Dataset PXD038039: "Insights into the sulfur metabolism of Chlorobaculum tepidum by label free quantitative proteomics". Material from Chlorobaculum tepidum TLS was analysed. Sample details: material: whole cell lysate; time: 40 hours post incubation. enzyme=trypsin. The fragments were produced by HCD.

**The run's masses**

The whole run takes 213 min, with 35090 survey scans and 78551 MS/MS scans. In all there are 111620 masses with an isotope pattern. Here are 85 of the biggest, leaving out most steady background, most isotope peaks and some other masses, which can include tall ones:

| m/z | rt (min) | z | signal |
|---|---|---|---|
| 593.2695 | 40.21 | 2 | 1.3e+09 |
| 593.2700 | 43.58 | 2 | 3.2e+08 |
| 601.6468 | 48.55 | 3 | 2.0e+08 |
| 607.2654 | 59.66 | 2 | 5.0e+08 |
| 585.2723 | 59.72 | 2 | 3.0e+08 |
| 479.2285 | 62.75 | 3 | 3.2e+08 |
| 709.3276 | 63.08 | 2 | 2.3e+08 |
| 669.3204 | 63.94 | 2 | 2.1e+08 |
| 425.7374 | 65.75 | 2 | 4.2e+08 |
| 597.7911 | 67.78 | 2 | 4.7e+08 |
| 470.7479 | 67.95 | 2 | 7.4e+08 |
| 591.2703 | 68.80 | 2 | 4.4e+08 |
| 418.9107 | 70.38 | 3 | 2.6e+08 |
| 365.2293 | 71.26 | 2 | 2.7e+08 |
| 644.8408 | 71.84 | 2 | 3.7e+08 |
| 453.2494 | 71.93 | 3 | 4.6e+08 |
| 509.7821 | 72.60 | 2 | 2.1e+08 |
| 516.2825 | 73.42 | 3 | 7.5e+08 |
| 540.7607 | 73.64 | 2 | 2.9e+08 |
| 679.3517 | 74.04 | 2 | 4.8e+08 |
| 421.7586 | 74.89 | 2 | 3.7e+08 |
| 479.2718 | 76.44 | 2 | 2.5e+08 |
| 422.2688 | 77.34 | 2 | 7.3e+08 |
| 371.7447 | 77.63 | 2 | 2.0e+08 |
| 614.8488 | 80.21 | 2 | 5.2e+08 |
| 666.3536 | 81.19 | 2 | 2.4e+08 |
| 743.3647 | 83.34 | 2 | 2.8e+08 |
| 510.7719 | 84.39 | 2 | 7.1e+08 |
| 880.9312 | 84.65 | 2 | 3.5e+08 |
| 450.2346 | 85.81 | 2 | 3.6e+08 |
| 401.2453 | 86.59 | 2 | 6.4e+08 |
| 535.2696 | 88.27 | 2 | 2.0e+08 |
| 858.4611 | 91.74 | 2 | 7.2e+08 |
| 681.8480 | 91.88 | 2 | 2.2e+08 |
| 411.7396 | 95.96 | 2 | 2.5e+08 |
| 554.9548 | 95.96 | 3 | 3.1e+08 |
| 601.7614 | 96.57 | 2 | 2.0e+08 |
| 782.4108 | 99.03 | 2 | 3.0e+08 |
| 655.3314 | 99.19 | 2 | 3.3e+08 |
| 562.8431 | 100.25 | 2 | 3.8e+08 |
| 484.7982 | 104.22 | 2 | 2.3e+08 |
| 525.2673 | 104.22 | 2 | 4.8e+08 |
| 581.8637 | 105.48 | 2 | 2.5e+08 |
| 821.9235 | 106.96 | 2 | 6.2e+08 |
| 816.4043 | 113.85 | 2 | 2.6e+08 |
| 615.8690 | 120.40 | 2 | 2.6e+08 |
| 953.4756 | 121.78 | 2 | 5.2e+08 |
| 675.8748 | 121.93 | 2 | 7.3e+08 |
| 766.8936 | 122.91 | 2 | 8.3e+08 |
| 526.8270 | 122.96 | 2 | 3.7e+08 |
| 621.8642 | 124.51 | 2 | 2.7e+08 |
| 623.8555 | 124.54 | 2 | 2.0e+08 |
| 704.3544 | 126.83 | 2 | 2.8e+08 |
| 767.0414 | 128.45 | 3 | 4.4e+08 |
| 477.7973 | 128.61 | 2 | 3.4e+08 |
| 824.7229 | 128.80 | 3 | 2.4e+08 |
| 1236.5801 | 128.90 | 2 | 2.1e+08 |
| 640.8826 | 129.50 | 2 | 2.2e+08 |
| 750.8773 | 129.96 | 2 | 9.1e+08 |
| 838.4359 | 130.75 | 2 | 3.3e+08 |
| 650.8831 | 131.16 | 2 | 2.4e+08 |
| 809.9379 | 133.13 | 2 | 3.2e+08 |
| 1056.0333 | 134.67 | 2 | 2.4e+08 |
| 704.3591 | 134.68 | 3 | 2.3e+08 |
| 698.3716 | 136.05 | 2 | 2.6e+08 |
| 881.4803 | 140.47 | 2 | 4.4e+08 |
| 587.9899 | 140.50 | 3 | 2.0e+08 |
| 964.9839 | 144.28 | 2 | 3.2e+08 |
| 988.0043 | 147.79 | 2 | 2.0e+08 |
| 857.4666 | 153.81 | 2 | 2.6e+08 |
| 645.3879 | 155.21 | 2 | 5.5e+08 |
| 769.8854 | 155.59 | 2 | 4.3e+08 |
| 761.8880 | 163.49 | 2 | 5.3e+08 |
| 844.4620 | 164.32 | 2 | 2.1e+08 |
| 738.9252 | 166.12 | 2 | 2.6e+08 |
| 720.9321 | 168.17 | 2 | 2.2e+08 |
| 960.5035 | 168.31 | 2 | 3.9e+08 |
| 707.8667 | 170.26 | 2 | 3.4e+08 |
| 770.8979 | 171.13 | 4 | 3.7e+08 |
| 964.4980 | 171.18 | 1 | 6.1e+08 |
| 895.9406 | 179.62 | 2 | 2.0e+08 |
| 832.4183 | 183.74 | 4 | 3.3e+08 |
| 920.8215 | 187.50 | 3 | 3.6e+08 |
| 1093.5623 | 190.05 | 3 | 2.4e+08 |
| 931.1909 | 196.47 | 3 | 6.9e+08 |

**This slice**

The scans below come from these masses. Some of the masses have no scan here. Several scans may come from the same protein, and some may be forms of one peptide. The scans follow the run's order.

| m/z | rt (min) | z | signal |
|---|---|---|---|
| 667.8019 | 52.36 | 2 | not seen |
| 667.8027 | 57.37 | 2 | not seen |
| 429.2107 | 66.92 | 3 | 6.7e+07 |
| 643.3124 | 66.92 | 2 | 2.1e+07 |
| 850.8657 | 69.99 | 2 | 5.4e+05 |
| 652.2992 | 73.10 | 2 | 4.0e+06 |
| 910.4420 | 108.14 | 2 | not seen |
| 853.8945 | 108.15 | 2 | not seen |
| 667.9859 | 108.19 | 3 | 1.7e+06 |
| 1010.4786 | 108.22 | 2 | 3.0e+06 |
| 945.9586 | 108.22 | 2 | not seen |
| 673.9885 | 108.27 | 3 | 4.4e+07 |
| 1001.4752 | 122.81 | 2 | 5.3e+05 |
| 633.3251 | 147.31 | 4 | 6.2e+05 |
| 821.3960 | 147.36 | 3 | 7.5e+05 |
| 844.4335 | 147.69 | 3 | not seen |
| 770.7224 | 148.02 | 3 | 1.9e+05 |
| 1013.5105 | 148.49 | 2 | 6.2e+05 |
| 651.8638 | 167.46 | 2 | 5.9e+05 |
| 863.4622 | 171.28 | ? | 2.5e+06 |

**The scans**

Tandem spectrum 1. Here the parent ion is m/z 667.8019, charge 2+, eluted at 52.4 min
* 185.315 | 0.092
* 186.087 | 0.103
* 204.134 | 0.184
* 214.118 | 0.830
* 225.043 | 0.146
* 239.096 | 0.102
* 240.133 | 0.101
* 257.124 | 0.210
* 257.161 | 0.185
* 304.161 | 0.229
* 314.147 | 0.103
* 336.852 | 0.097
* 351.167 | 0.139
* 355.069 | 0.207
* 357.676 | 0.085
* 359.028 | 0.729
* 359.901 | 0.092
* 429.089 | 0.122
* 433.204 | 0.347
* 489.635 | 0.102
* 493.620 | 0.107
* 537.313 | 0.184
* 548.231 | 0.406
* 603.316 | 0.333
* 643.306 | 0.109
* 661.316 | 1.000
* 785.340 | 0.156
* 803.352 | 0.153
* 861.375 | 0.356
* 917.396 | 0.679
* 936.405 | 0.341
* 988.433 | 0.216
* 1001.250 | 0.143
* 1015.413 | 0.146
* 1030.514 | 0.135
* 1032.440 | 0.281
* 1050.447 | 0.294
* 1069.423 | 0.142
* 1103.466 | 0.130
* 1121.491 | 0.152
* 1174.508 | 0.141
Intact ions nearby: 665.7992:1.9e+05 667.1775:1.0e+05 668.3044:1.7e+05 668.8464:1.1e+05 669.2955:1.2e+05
Proposed peptide: AAAANGW(+31.99)IDEER
P(correct): 0.90
Source protein: Delta-aminolevulinic acid dehydratase (hemB, Q8KCJ0)
What each peak is: internal AN at 186.087, b3+ at 214.118, internal AAN at 257.124, y2+ at 304.161, internal AANG at 314.147, y3+ at 433.204, y4+ at 548.231, y5-H2O+ at 643.306, y5+ at 661.316, y6-H2O+ at 861.375, y7+ at 936.405, y8-H2O+ at 1032.440, y8+ at 1050.447, y9-H2O+ at 1103.466, y9+ at 1121.491, y10-H2O+ at 1174.508

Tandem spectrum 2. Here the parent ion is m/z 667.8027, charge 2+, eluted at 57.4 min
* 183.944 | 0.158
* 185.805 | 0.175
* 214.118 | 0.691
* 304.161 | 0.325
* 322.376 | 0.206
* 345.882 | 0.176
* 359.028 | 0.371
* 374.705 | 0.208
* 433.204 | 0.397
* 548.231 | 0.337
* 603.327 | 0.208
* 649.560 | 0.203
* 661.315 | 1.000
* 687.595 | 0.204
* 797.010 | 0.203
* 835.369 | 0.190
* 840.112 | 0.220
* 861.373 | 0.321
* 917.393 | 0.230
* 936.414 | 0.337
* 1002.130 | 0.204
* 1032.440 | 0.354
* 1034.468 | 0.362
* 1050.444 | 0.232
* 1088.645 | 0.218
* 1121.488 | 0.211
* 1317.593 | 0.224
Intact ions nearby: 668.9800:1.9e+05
Same precursor as scan 1, but 5 min later. Shared peaks include scan 1's b3+, y2+, y3+, y4+, y5+, y7+, y8+ and y9+.
Proposed peptide: AAAANGW(+31.99)IDEER
P(correct): 0.90
Source protein: Delta-aminolevulinic acid dehydratase (hemB, Q8KCJ0)
What each peak is: b3+ at 214.118, y2+ at 304.161, y3+ at 433.204, y4+ at 548.231, y5+ at 661.315, y6-H2O+ at 861.373, y7+ at 936.414, y8-H2O+ at 1032.440, y8+ at 1050.444, y9+ at 1121.488

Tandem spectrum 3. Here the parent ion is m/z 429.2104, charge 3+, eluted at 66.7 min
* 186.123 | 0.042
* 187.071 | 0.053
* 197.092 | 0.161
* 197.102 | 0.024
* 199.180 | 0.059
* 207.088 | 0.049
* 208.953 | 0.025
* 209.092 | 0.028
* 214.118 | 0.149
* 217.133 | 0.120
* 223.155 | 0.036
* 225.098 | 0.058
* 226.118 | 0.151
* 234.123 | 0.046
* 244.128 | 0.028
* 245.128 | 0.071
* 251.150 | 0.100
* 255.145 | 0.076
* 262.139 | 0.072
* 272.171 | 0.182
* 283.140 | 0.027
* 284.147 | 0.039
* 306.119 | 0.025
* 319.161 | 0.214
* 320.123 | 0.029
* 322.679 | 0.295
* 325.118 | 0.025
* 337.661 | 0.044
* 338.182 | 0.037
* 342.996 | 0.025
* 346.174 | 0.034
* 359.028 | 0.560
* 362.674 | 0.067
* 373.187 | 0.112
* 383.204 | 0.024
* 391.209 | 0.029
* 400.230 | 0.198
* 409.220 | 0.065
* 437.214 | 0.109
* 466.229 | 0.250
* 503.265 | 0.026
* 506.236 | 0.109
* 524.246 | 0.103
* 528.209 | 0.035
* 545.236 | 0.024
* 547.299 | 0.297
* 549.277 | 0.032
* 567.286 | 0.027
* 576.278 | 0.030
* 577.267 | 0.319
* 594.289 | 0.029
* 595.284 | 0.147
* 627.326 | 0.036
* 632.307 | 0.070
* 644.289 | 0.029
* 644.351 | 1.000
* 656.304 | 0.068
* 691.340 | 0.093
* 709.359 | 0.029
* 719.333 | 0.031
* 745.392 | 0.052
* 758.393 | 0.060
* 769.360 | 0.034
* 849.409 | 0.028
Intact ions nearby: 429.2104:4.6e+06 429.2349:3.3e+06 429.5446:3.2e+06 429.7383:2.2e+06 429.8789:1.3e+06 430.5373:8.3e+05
Proposed peptide: DALHSAPQFGDK
P(correct): 0.99
Source protein: Delta-aminolevulinic acid dehydratase (hemB, Q8KCJ0)
What each peak is: b2+ at 187.071, y2-H2O+ at 244.128, y2+ at 262.139, y3+ at 319.161, internal FGD at 320.123, internal LHS at 338.182, y6++ at 346.174, internal PQF at 373.187, a4+ at 409.220, b4+ at 437.214, y4+ at 466.229, b5-H2O+ at 506.236, b5+ at 524.246, internal PQFGD at 545.236, a6+ at 567.286, y5-H2O+ at 576.278, b6-H2O+ at 577.267, y5+ at 594.289, b6+ at 595.284, y6+ at 691.340, y8+ at 849.409
Further peaks fit a co-eluting peptide: VNPFQPR [z=2] - b2+ at 214.118, y2+ at 272.171, y3+ at 400.230, y4+ at 547.299, y5+ at 644.351, y6+ at 758.393

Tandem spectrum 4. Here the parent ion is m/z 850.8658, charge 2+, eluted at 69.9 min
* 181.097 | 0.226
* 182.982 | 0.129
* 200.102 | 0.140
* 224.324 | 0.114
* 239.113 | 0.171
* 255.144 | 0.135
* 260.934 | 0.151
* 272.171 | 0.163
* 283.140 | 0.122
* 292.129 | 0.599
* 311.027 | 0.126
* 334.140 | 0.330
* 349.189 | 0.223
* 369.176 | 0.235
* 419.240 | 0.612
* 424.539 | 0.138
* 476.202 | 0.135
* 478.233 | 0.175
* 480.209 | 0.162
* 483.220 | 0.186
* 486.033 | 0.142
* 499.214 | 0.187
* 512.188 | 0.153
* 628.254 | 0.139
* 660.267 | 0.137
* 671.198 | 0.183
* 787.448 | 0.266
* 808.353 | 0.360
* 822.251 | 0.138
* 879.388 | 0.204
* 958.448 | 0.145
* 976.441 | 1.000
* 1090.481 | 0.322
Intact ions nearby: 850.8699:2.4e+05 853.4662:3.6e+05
Proposed peptide: STYQMNPANTDEAMK
P(correct): 0.99
Source protein: Delta-aminolevulinic acid dehydratase (hemB, Q8KCJ0)
What each peak is: internal NPA at 283.140, b3-H2O+ at 334.140, y3+ at 349.189, y4+ at 478.233, b4+ at 480.209, internal PANTD at 499.214, internal PANTDE at 628.254, y7+ at 808.353, y8+ at 879.388, y9+ at 976.441, y10+ at 1090.481

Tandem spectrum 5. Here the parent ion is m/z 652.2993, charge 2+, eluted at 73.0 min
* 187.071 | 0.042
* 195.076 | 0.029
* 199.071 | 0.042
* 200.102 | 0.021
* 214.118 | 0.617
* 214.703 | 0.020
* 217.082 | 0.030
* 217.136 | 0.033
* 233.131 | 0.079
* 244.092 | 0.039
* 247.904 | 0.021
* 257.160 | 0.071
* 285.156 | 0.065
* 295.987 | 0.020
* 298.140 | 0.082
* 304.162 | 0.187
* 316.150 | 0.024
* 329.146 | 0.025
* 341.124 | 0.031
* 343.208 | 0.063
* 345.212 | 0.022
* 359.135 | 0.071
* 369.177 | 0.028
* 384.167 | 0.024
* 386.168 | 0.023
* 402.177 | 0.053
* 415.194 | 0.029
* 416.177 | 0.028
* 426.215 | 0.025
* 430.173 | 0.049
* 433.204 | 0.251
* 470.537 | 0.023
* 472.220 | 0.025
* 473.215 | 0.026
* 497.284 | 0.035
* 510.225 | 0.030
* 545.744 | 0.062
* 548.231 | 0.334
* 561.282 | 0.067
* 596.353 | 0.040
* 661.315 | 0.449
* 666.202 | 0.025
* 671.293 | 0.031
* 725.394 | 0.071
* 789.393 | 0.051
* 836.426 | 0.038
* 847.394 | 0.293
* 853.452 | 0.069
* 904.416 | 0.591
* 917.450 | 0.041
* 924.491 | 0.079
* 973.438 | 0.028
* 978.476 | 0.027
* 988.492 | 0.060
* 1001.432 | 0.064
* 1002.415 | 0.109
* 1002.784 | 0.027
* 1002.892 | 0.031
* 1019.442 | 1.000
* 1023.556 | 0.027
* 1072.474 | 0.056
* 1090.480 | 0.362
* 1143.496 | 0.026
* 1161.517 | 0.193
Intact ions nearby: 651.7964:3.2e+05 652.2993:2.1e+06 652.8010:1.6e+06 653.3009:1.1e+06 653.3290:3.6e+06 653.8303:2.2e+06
Compared with scan 1, this peptide measures about 31.01 Da lighter. Shared peaks include that scan's b3+, y2+, y3+, y4+ and y5+. Shifted by that mass: scan 1's y8+ to 1019.442, y9+ to 1090.480.
Proposed peptide: AAAAN(+0.98)GWIDEER
P(correct): 0.99
Source protein: Delta-aminolevulinic acid dehydratase (hemB, Q8KCJ0)
What each peak is: internal AN(+0.98) at 187.071, b3+ at 214.118, internal AN(+0.98)G at 244.092, a4+ at 257.160, b4+ at 285.156, y2+ at 304.162, internal AAAN(+0.98) at 329.146, internal N(+0.98)GW at 359.135, y3-H2O+ at 415.194, y3-NH3+ at 416.177, internal AN(+0.98)GW at 430.173, y3+ at 433.204, internal N(+0.98)GWI at 472.220, y8++ at 510.225, y9++ at 545.744, y4+ at 548.231, y5+ at 661.315, y6+ at 847.394, y7+ at 904.416, y8-H2O+ at 1001.432, y8-NH3+ at 1002.415, y8+ at 1019.442, y9-H2O+ at 1072.474, y9+ at 1090.480, y10-H2O+ at 1143.496, y10+ at 1161.517

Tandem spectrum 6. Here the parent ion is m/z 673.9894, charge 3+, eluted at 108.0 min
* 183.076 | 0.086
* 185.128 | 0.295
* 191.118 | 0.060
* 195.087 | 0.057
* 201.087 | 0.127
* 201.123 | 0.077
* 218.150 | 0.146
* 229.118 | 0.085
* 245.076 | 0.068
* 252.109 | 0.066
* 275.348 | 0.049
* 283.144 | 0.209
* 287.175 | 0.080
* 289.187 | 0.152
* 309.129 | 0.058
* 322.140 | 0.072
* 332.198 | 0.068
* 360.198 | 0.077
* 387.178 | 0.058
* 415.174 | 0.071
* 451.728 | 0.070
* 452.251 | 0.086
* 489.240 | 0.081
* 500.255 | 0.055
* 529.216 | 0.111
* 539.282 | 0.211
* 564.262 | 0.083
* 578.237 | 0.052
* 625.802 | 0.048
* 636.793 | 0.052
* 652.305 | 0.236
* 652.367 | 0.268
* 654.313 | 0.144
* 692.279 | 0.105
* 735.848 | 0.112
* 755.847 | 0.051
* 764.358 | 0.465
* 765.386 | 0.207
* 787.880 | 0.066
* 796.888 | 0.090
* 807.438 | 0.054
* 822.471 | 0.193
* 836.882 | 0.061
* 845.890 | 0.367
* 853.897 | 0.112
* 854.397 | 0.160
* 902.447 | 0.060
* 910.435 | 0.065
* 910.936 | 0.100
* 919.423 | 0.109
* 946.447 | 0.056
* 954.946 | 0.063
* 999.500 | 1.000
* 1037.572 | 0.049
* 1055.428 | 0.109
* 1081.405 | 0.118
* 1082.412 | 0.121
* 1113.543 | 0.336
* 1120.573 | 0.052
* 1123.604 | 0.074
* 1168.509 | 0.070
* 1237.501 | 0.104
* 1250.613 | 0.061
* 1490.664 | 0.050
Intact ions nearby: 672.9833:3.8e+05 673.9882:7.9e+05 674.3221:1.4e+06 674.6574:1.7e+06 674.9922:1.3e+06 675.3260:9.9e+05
Proposed peptide: EALDESDHSDVGILSYAAK
P(correct): 0.99
Source protein: Delta-aminolevulinic acid dehydratase (hemB, Q8KCJ0)
What each peak is: b2-H2O+ at 183.076, b2+ at 201.087, y2-NH3+ at 201.123, y2+ at 218.150, y3+ at 289.187, internal SYA at 322.140, y4+ at 452.251, y5+ at 539.282, y6+ at 652.367, y8+ at 822.471, y16++ at 853.897, y16++ 13C at 854.397, y17++ at 910.435, y17++ 13C at 910.936, b10-H2O+ at 1081.405, b10-H2O+ 13C at 1082.412, y11+ at 1123.604, b12-H2O+ at 1237.501

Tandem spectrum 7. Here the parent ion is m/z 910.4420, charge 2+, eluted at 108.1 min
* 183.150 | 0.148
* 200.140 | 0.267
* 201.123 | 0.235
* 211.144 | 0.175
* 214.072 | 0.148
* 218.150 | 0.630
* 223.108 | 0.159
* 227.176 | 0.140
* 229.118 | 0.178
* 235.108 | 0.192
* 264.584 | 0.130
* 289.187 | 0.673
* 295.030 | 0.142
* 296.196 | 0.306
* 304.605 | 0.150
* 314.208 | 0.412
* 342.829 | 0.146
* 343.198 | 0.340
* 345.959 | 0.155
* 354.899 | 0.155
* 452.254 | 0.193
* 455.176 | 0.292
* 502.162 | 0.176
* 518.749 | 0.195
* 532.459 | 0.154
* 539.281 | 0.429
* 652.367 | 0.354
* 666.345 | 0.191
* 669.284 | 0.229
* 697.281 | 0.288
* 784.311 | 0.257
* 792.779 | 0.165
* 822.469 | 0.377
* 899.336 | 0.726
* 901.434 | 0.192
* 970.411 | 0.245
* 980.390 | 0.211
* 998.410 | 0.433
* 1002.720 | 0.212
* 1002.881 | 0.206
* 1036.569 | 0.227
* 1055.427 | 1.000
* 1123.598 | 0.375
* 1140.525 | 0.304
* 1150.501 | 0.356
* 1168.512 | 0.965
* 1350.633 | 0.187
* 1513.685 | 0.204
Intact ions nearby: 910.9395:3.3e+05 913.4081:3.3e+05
Against scan 6, the neutral mass is about 200.08 Da lighter. Recurring here: that scan's y2+, y3+, y4+, y5+, y6+, y8+ and y11+.
Proposed peptide: LDESDHSDVGILSYAAK
P(correct): 0.99
Source protein: Delta-aminolevulinic acid dehydratase (hemB, Q8KCJ0)
What each peak is: y2-H2O+ at 200.140, a2+ at 201.123, y2+ at 218.150, internal IL at 227.176, b2+ at 229.118, internal YA at 235.108, y3+ at 289.187, internal ILS-H2O at 296.196, internal ILS at 314.208, y4+ at 452.254, y5+ at 539.281, y6+ at 652.367, a6+ at 669.284, b6+ at 697.281, b7+ at 784.311, y8+ at 822.469, b8+ at 899.336, p-H2O++ at 901.434, a9+ at 970.411, b9-H2O+ at 980.390, b9+ at 998.410, y10+ at 1036.569, b10+ at 1055.427, y11+ at 1123.598, a11+ at 1140.525, b11-H2O+ at 1150.501, b11+ at 1168.512, b14-H2O+ at 1513.685

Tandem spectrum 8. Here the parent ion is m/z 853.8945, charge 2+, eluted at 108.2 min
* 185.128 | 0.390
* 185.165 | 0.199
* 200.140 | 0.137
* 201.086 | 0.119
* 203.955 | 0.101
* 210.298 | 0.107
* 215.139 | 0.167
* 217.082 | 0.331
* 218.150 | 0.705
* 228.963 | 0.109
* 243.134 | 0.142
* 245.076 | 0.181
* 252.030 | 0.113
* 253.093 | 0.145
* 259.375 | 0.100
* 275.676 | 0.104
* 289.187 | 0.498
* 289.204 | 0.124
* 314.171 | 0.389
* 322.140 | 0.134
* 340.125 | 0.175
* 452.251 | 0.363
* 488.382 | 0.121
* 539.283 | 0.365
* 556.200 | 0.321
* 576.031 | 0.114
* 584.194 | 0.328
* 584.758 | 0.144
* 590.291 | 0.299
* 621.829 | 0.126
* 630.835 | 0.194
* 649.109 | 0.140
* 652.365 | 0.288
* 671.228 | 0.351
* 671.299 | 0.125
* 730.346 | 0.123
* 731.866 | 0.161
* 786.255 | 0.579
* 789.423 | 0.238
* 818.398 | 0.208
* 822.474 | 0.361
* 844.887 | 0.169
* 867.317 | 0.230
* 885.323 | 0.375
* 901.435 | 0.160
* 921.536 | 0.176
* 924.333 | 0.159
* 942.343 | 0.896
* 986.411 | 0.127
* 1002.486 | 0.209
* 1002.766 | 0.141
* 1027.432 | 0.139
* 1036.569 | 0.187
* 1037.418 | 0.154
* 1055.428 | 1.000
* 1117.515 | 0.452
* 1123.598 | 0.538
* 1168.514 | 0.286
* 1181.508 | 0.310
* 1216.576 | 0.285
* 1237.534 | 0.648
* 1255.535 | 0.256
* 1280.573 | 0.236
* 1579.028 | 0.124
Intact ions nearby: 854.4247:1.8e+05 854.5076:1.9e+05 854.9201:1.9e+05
Relative to scan 7, the neutral mass is about 113.10 Da lighter. The peaks in common include that scan's y2+, y3+, y4+, y5+, y6+, y8+, y10+ and y11+. Moved by the same mass: scan 7's b6+ to 584.194 (b5+ here), b7+ to 671.228 (b6+ here), b8+ to 786.255 (b7+ here), b9+ to 885.323 (b8+ here), b10+ to 942.343 (b9+ here).
Proposed peptide: DESDHSDVGILSYAAK
P(correct): 0.99
Source protein: Delta-aminolevulinic acid dehydratase (hemB, Q8KCJ0)
What each peak is: y2-H2O+ at 200.140, a2+ at 217.082, y2+ at 218.150, b2+ at 245.076, internal DH at 253.093, y3+ at 289.187, internal SYA at 322.140, internal SDH at 340.125, y4+ at 452.251, y5+ at 539.283, a5+ at 556.200, b5+ at 584.194, b11++ at 584.758, y12-H2O++ at 621.829, y12++ at 630.835, y6+ at 652.365, b6+ at 671.228, y14++ at 731.866, b7+ at 786.255, y8+ at 822.474, p-H2O++ at 844.887, b8-H2O+ at 867.317, b8+ at 885.323, y9+ at 921.536, b9-H2O+ at 924.333, b9+ at 942.343, a10+ at 1027.432, y10+ at 1036.569, b10-H2O+ at 1037.418, b10+ at 1055.428, y11+ at 1123.598, b11+ at 1168.514, b12-H2O+ at 1237.534, b12+ at 1255.535

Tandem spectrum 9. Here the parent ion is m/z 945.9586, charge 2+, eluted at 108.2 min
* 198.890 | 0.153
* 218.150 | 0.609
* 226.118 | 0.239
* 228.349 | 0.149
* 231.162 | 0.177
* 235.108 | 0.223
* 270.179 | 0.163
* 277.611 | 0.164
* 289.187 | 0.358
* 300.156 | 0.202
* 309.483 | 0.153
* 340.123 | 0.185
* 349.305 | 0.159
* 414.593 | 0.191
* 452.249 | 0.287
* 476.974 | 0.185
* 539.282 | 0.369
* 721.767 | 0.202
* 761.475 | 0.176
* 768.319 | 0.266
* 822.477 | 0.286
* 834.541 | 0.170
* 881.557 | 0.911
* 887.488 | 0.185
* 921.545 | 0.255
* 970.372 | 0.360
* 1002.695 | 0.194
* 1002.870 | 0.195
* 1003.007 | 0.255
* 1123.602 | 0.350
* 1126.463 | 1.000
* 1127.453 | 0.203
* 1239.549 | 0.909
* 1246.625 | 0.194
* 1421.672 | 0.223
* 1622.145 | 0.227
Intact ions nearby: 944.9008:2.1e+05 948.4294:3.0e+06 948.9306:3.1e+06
Relative to scan 7, the neutral mass is about 71.03 Da heavier. Shared peaks include that scan's y2+, y3+, y4+, y5+, y8+ and y11+. Moved by the same mass: that scan's b2+ to 300.156 (b3+ here), b6+ to 768.319 (b7+ here), b8+ to 970.372 (b9+ here), b10+ to 1126.463 (b11+ here), b11+ to 1239.549 (b12+ here).
Proposed peptide: ALDESDHSDVGILSYAAK
P(correct): 0.99
Source protein: Delta-aminolevulinic acid dehydratase (hemB, Q8KCJ0)
What each peak is: y2+ at 218.150, internal YA at 235.108, internal VGI at 270.179, y3+ at 289.187, b3+ at 300.156, internal SDH at 340.123, y4+ at 452.249, y5+ at 539.282, b7+ at 768.319, y8+ at 822.477, y9+ at 921.545, b9+ at 970.372, y11+ at 1123.602, b11+ at 1126.463, b12+ at 1239.549, b14-H2O+ at 1421.672

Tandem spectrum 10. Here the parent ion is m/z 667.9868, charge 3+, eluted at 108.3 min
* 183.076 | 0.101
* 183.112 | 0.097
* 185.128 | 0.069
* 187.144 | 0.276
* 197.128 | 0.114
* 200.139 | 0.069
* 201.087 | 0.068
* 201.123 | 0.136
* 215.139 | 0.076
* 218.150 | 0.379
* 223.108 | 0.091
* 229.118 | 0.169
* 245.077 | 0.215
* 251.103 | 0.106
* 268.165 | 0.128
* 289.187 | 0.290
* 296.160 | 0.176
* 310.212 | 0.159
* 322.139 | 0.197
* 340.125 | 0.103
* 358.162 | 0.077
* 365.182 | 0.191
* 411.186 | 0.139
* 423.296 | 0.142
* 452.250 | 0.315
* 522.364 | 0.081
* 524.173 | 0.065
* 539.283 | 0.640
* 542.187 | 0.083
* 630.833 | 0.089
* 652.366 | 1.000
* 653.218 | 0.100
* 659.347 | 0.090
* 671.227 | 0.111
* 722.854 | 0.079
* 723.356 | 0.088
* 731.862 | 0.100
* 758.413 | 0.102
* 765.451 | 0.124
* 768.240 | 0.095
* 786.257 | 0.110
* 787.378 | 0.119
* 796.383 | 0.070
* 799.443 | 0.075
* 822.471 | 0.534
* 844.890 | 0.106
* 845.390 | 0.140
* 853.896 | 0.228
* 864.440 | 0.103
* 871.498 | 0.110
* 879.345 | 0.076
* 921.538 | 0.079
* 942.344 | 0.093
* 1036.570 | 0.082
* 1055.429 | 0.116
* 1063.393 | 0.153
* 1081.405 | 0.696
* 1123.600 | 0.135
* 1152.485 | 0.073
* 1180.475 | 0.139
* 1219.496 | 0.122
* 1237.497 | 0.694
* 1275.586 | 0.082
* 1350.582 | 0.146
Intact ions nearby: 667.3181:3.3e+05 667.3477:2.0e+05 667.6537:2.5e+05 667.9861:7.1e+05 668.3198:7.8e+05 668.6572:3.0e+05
Compared with scan 6, this peptide measures about 18.01 Da lighter. Shared peaks include that scan's y2+, y3+, y4+, y5+, y6+, y8+, y11+ and y16++. Shifted by that mass: that scan's b2+ to 183.076.
Proposed peptide: (-18.01)-EALDESDHSDVGILSYAAK
P(correct): 0.50
Not ruled out: something else (0.50)
Source protein: Delta-aminolevulinic acid dehydratase (hemB, Q8KCJ0), if the peptide is right
What each peak is: b2+ at 183.076, internal AL at 185.128, y2-H2O+ at 200.139, y2-NH3+ at 201.123, y2+ at 218.150, internal SY-CO at 223.108, internal LD at 229.118, internal DE at 245.077, internal SY at 251.103, a3+ at 268.165, y3+ at 289.187, b3+ at 296.160, internal SYA at 322.139, internal SDH at 340.125, internal LDE at 358.162, b4+ at 411.186, y4+ at 452.250, y5+ at 539.283, y12++ at 630.833, y6+ at 652.366, y14-H2O++ at 722.854, y14-H2O++ 13C at 723.356, y14++ at 731.862, y7+ at 765.451, y15-H2O++ at 787.378, y15++ at 796.383, y8+ at 822.471, y16-H2O++ at 844.890, y16-NH3++ at 845.390, y16++ at 853.896, b8+ at 879.345, y9+ at 921.538, y10+ at 1036.570, b10-H2O+ at 1063.393, b10+ at 1081.405, y11+ at 1123.600, a11+ at 1152.485, b11+ at 1180.475, b12-H2O+ at 1219.496, b12+ at 1237.497, b13+ at 1350.582

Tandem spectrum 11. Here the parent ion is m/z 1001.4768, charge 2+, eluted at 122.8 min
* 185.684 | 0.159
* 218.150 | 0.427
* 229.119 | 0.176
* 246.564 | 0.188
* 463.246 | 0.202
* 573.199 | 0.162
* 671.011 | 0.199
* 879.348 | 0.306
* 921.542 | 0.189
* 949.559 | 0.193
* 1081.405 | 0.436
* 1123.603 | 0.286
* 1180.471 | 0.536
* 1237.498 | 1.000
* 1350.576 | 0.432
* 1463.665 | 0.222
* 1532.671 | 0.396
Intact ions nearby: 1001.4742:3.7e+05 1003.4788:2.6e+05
Proposed peptide: (-18.01)-EALDESDHSDVGILSYAAK
P(correct): 0.25
Not ruled out: something else (0.75)
Source protein: Delta-aminolevulinic acid dehydratase (hemB, Q8KCJ0), if the peptide is right
What each peak is: y2+ at 218.150, internal LD at 229.119, b8+ at 879.348, y9+ at 921.542, b10+ at 1081.405, y11+ at 1123.603, b11+ at 1180.471, b12+ at 1237.498, b13+ at 1350.576, b14+ at 1463.665

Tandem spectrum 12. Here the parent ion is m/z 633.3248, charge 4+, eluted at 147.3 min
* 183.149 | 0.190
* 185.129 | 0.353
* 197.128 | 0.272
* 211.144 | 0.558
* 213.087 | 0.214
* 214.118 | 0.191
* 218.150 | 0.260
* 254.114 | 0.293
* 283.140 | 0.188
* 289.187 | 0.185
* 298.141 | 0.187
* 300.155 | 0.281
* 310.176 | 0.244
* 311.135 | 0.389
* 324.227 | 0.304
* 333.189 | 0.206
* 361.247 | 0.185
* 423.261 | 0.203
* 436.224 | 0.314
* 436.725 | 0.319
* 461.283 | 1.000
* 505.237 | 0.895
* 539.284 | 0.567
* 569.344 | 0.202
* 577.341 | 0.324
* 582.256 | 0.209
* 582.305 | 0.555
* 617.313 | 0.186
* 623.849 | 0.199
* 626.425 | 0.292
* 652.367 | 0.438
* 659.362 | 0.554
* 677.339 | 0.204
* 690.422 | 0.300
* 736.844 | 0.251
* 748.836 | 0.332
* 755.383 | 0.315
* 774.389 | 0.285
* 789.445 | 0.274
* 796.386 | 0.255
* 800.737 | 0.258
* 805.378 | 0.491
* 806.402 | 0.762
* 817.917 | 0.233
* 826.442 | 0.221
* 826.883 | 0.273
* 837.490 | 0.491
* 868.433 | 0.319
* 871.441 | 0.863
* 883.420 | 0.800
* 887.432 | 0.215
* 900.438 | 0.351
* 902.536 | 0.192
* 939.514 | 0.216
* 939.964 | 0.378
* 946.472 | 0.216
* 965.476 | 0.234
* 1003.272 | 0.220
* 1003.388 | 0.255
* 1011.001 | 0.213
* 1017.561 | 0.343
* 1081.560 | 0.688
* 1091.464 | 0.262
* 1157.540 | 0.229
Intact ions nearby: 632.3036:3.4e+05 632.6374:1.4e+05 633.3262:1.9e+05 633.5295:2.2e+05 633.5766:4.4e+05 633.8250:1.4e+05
Relative to scan 6, the neutral mass is about 510.32 Da heavier. Shared peaks include that scan's y2+, y3+, y5+ and y6+.
Proposed peptide: IGAIREALDESDHSDVGILSYAAK
P(correct): 0.90
Source protein: Delta-aminolevulinic acid dehydratase (hemB, Q8KCJ0)
What each peak is: y2+ at 218.150, y3+ at 289.187, internal ALD at 300.155, y5+ at 539.284, y6+ at 652.367, y15++ at 796.386, b15++ at 805.378, y23+++ at 806.402, b17++ at 883.420, b18++ at 939.964

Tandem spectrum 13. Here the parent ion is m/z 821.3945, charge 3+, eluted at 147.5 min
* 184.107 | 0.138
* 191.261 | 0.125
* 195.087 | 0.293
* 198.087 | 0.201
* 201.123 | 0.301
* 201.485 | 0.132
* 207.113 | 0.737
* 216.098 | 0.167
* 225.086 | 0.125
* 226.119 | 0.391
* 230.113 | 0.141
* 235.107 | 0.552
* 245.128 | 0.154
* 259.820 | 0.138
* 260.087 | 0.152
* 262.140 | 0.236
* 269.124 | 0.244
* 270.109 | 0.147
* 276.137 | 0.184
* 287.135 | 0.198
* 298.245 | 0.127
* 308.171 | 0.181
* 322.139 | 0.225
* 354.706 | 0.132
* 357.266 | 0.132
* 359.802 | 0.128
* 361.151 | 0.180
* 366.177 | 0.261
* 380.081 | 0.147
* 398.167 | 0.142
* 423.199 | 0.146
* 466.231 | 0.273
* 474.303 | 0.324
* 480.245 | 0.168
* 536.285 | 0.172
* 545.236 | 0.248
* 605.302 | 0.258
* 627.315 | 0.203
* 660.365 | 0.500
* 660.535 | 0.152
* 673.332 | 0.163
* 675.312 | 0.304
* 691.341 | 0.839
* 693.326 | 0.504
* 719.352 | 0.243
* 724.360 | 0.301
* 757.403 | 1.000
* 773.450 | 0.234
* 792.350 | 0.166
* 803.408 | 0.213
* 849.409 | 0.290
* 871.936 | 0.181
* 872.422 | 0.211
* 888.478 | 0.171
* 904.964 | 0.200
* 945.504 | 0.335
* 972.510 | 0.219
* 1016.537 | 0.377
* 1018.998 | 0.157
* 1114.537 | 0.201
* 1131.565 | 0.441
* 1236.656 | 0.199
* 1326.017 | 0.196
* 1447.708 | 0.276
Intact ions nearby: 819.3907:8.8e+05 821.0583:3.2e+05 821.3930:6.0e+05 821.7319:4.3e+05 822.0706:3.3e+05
Proposed peptide: YASSFYGPFRDALHSAPQFGDK at M+1
P(correct): 0.75
Not ruled out: something else (0.25)
Source protein: Delta-aminolevulinic acid dehydratase (hemB, Q8KCJ0), if the peptide is right
What each peak is: a2+ at 207.113, b2+ at 235.107, y2+ at 262.140, b3+ at 322.139, y4+ at 466.231, internal PQFGD at 545.236, y6-H2O+ at 673.332, y6+ at 691.341, y8+ at 849.409, y16++ at 871.936

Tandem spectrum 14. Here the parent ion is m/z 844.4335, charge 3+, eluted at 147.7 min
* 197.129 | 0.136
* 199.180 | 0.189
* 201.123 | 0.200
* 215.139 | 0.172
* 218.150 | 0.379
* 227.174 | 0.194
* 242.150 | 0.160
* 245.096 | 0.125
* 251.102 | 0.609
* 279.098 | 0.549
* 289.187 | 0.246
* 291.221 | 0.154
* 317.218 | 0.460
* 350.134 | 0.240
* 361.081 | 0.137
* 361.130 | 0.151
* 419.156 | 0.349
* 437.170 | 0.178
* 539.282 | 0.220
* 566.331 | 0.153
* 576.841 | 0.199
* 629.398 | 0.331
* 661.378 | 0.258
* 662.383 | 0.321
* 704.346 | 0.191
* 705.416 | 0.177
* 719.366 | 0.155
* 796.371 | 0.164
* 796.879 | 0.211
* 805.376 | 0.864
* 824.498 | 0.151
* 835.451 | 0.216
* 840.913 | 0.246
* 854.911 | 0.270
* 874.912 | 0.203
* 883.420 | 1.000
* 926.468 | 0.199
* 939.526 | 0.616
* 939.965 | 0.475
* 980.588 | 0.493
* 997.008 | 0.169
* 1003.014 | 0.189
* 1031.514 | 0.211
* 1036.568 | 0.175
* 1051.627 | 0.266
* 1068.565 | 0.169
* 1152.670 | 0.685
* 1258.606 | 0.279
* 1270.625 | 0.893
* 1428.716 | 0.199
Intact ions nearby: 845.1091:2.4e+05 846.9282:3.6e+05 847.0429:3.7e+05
Proposed peptide: IGAIREALDESDHSDVGILSYAAK at M+1
P(correct): 0.99
Source protein: Delta-aminolevulinic acid dehydratase (hemB, Q8KCJ0)
What each peak is: internal IL-CO at 199.180, y2-NH3+ at 201.123, y2+ at 218.150, internal IL at 227.174, b3+ at 242.150, internal SY at 251.102, y3+ at 289.187, y5+ at 539.282, b13++ at 704.346, b15++ at 805.376, b8+ at 824.498, b16++ at 854.911, b17-NH3++ at 874.912, b17++ at 883.420, b9+ at 939.526, b18++ at 939.965, b20-NH3++ at 1031.514, y10+ at 1036.568, b10+ at 1068.565, b12+ at 1270.625

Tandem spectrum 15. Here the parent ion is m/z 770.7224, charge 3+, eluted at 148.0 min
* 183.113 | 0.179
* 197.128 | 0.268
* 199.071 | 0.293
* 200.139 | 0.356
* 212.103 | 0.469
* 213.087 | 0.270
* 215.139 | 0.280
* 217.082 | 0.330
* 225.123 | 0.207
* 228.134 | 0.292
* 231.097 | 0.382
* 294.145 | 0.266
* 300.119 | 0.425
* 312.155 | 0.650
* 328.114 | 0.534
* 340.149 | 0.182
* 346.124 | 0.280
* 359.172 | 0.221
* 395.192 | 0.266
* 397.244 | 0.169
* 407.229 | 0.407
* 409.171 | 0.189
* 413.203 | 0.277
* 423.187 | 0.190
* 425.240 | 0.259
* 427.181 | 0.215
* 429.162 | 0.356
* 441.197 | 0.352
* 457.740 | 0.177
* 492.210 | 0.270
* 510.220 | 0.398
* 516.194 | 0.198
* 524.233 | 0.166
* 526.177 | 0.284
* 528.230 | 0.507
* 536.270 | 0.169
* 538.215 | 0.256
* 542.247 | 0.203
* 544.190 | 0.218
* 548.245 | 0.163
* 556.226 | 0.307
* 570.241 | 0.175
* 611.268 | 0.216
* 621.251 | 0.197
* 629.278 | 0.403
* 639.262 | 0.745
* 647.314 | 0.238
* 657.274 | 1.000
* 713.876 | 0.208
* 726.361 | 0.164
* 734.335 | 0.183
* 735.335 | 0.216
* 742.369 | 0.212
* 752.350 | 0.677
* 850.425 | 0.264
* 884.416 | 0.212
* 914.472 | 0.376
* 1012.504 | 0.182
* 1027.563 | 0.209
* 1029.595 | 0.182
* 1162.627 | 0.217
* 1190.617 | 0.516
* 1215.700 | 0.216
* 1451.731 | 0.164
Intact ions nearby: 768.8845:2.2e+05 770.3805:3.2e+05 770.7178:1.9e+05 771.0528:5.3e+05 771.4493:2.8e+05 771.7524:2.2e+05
Proposed peptide: ERFDVPVAIYHVSGEYAMVK
P(correct): 0.90
Source protein: Delta-aminolevulinic acid dehydratase (hemB, Q8KCJ0)
What each peak is: b8++ at 457.740, b4+ at 548.245, b5+ at 647.314, b12++ at 713.876, b6-H2O+ at 726.361, b15++ at 850.425, y8+ at 884.416, b8+ at 914.472, b9+ at 1027.563, a10+ at 1162.627, b10+ at 1190.617

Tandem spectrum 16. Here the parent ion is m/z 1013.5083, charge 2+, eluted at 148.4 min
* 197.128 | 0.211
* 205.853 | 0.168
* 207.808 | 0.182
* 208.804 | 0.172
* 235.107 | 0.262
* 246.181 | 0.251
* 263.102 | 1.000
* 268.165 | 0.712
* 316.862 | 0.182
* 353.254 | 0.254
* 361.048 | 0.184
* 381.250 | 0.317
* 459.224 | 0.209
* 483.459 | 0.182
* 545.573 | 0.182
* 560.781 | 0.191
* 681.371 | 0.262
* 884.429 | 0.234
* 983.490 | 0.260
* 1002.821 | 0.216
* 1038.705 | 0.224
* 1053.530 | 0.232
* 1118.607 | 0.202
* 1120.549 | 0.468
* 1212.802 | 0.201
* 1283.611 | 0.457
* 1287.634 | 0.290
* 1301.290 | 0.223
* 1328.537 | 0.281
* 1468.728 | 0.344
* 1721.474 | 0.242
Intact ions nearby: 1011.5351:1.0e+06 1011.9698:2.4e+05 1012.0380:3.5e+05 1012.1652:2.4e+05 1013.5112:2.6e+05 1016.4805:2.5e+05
Proposed peptide: FDVPVAIYHVSGEYAMVK at M+1
P(correct): 0.90
Source protein: Delta-aminolevulinic acid dehydratase (hemB, Q8KCJ0)
What each peak is: a2+ at 235.107, y2+ at 246.181, b2+ at 263.102, internal PVA at 268.165, internal PVAI at 381.250, b4+ at 459.224, y10++ at 560.781, internal PVAIYH at 681.371, y8+ at 884.429, y9+ at 983.490, y10+ at 1120.549, y11+ at 1283.611

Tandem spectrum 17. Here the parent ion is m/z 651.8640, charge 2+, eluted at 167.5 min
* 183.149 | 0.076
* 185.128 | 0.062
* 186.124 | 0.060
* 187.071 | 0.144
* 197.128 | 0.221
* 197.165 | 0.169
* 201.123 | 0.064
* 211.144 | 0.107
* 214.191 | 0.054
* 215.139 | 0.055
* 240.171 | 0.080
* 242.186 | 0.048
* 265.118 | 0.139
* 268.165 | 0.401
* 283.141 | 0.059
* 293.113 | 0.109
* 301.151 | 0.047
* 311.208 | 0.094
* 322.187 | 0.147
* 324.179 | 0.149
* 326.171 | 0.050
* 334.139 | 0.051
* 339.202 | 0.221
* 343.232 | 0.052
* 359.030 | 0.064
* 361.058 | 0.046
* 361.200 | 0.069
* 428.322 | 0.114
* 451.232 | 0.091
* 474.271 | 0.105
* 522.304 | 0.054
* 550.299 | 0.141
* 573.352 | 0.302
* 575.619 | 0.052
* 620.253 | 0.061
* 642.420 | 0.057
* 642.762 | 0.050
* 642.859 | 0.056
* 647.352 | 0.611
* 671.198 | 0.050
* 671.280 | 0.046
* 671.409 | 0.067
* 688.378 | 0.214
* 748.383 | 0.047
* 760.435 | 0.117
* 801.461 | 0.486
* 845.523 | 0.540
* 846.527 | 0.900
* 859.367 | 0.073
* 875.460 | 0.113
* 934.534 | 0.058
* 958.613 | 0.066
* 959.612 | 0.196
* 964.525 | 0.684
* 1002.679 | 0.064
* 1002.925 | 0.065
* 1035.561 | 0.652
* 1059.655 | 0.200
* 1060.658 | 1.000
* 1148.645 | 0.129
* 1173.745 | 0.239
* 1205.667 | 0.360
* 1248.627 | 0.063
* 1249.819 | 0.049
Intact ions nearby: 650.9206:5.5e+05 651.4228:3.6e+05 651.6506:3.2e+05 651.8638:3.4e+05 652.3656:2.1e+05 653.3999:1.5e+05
Proposed peptide: PGLAYLDIVWR
P(correct): 0.99
Source protein: Delta-aminolevulinic acid dehydratase (hemB, Q8KCJ0)
What each peak is: a3+ at 240.171, b3+ at 268.165, a4+ at 311.208, b4+ at 339.202, y2+ at 361.200, y4+ at 573.352, p-H2O++ at 642.859, y5+ at 688.378, y6+ at 801.461, y7+ at 964.525, y8+ at 1035.561, y9+ at 1148.645, y10+ at 1205.667

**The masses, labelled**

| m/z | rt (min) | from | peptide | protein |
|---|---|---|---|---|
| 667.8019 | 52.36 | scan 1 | AAAANGW(+31.99)IDEER | hemB |
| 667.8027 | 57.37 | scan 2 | AAAANGW(+31.99)IDEER | hemB |
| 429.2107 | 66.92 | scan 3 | DALHSAPQFGDK | hemB |
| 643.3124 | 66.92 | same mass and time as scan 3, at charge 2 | DALHSAPQFGDK | hemB |
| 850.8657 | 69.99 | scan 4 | STYQMNPANTDEAMK | hemB |
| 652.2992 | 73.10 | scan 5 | AAAAN(+0.98)GWIDEER | hemB |
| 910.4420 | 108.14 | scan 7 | LDESDHSDVGILSYAAK | hemB |
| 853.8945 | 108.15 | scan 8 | DESDHSDVGILSYAAK | hemB |
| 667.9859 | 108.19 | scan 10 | (-18.01)-EALDESDHSDVGILSYAAK (uncertain) | hemB, if the peptide is right |
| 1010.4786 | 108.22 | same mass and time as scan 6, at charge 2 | EALDESDHSDVGILSYAAK | hemB |
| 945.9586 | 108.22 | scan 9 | ALDESDHSDVGILSYAAK | hemB |
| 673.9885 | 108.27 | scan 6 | EALDESDHSDVGILSYAAK | hemB |
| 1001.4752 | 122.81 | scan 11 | (-18.01)-EALDESDHSDVGILSYAAK (only a guess) | hemB, if the peptide is right |
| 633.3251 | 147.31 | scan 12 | IGAIREALDESDHSDVGILSYAAK | hemB |
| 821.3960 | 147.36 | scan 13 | YASSFYGPFRDALHSAPQFGDK at M+1 (uncertain) | hemB, if the peptide is right |
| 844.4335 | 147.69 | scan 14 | IGAIREALDESDHSDVGILSYAAK at M+1 | hemB |
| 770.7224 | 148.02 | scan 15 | ERFDVPVAIYHVSGEYAMVK | hemB |
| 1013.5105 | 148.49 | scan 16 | FDVPVAIYHVSGEYAMVK at M+1 | hemB |
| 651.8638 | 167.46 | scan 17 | PGLAYLDIVWR | hemB |
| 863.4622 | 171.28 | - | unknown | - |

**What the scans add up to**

- Scans 1, 2, 3, 4, 5, 6, 7, 8, 9, 12, 14, 15, 16 and 17: 11 peptides of Delta-aminolevulinic acid dehydratase (hemB, Q8KCJ0). These scans cover residues 177-200, 211-237, 254-264 and 267-298 of its 328 residues. Scans 10, 11 and 13 may belong here too.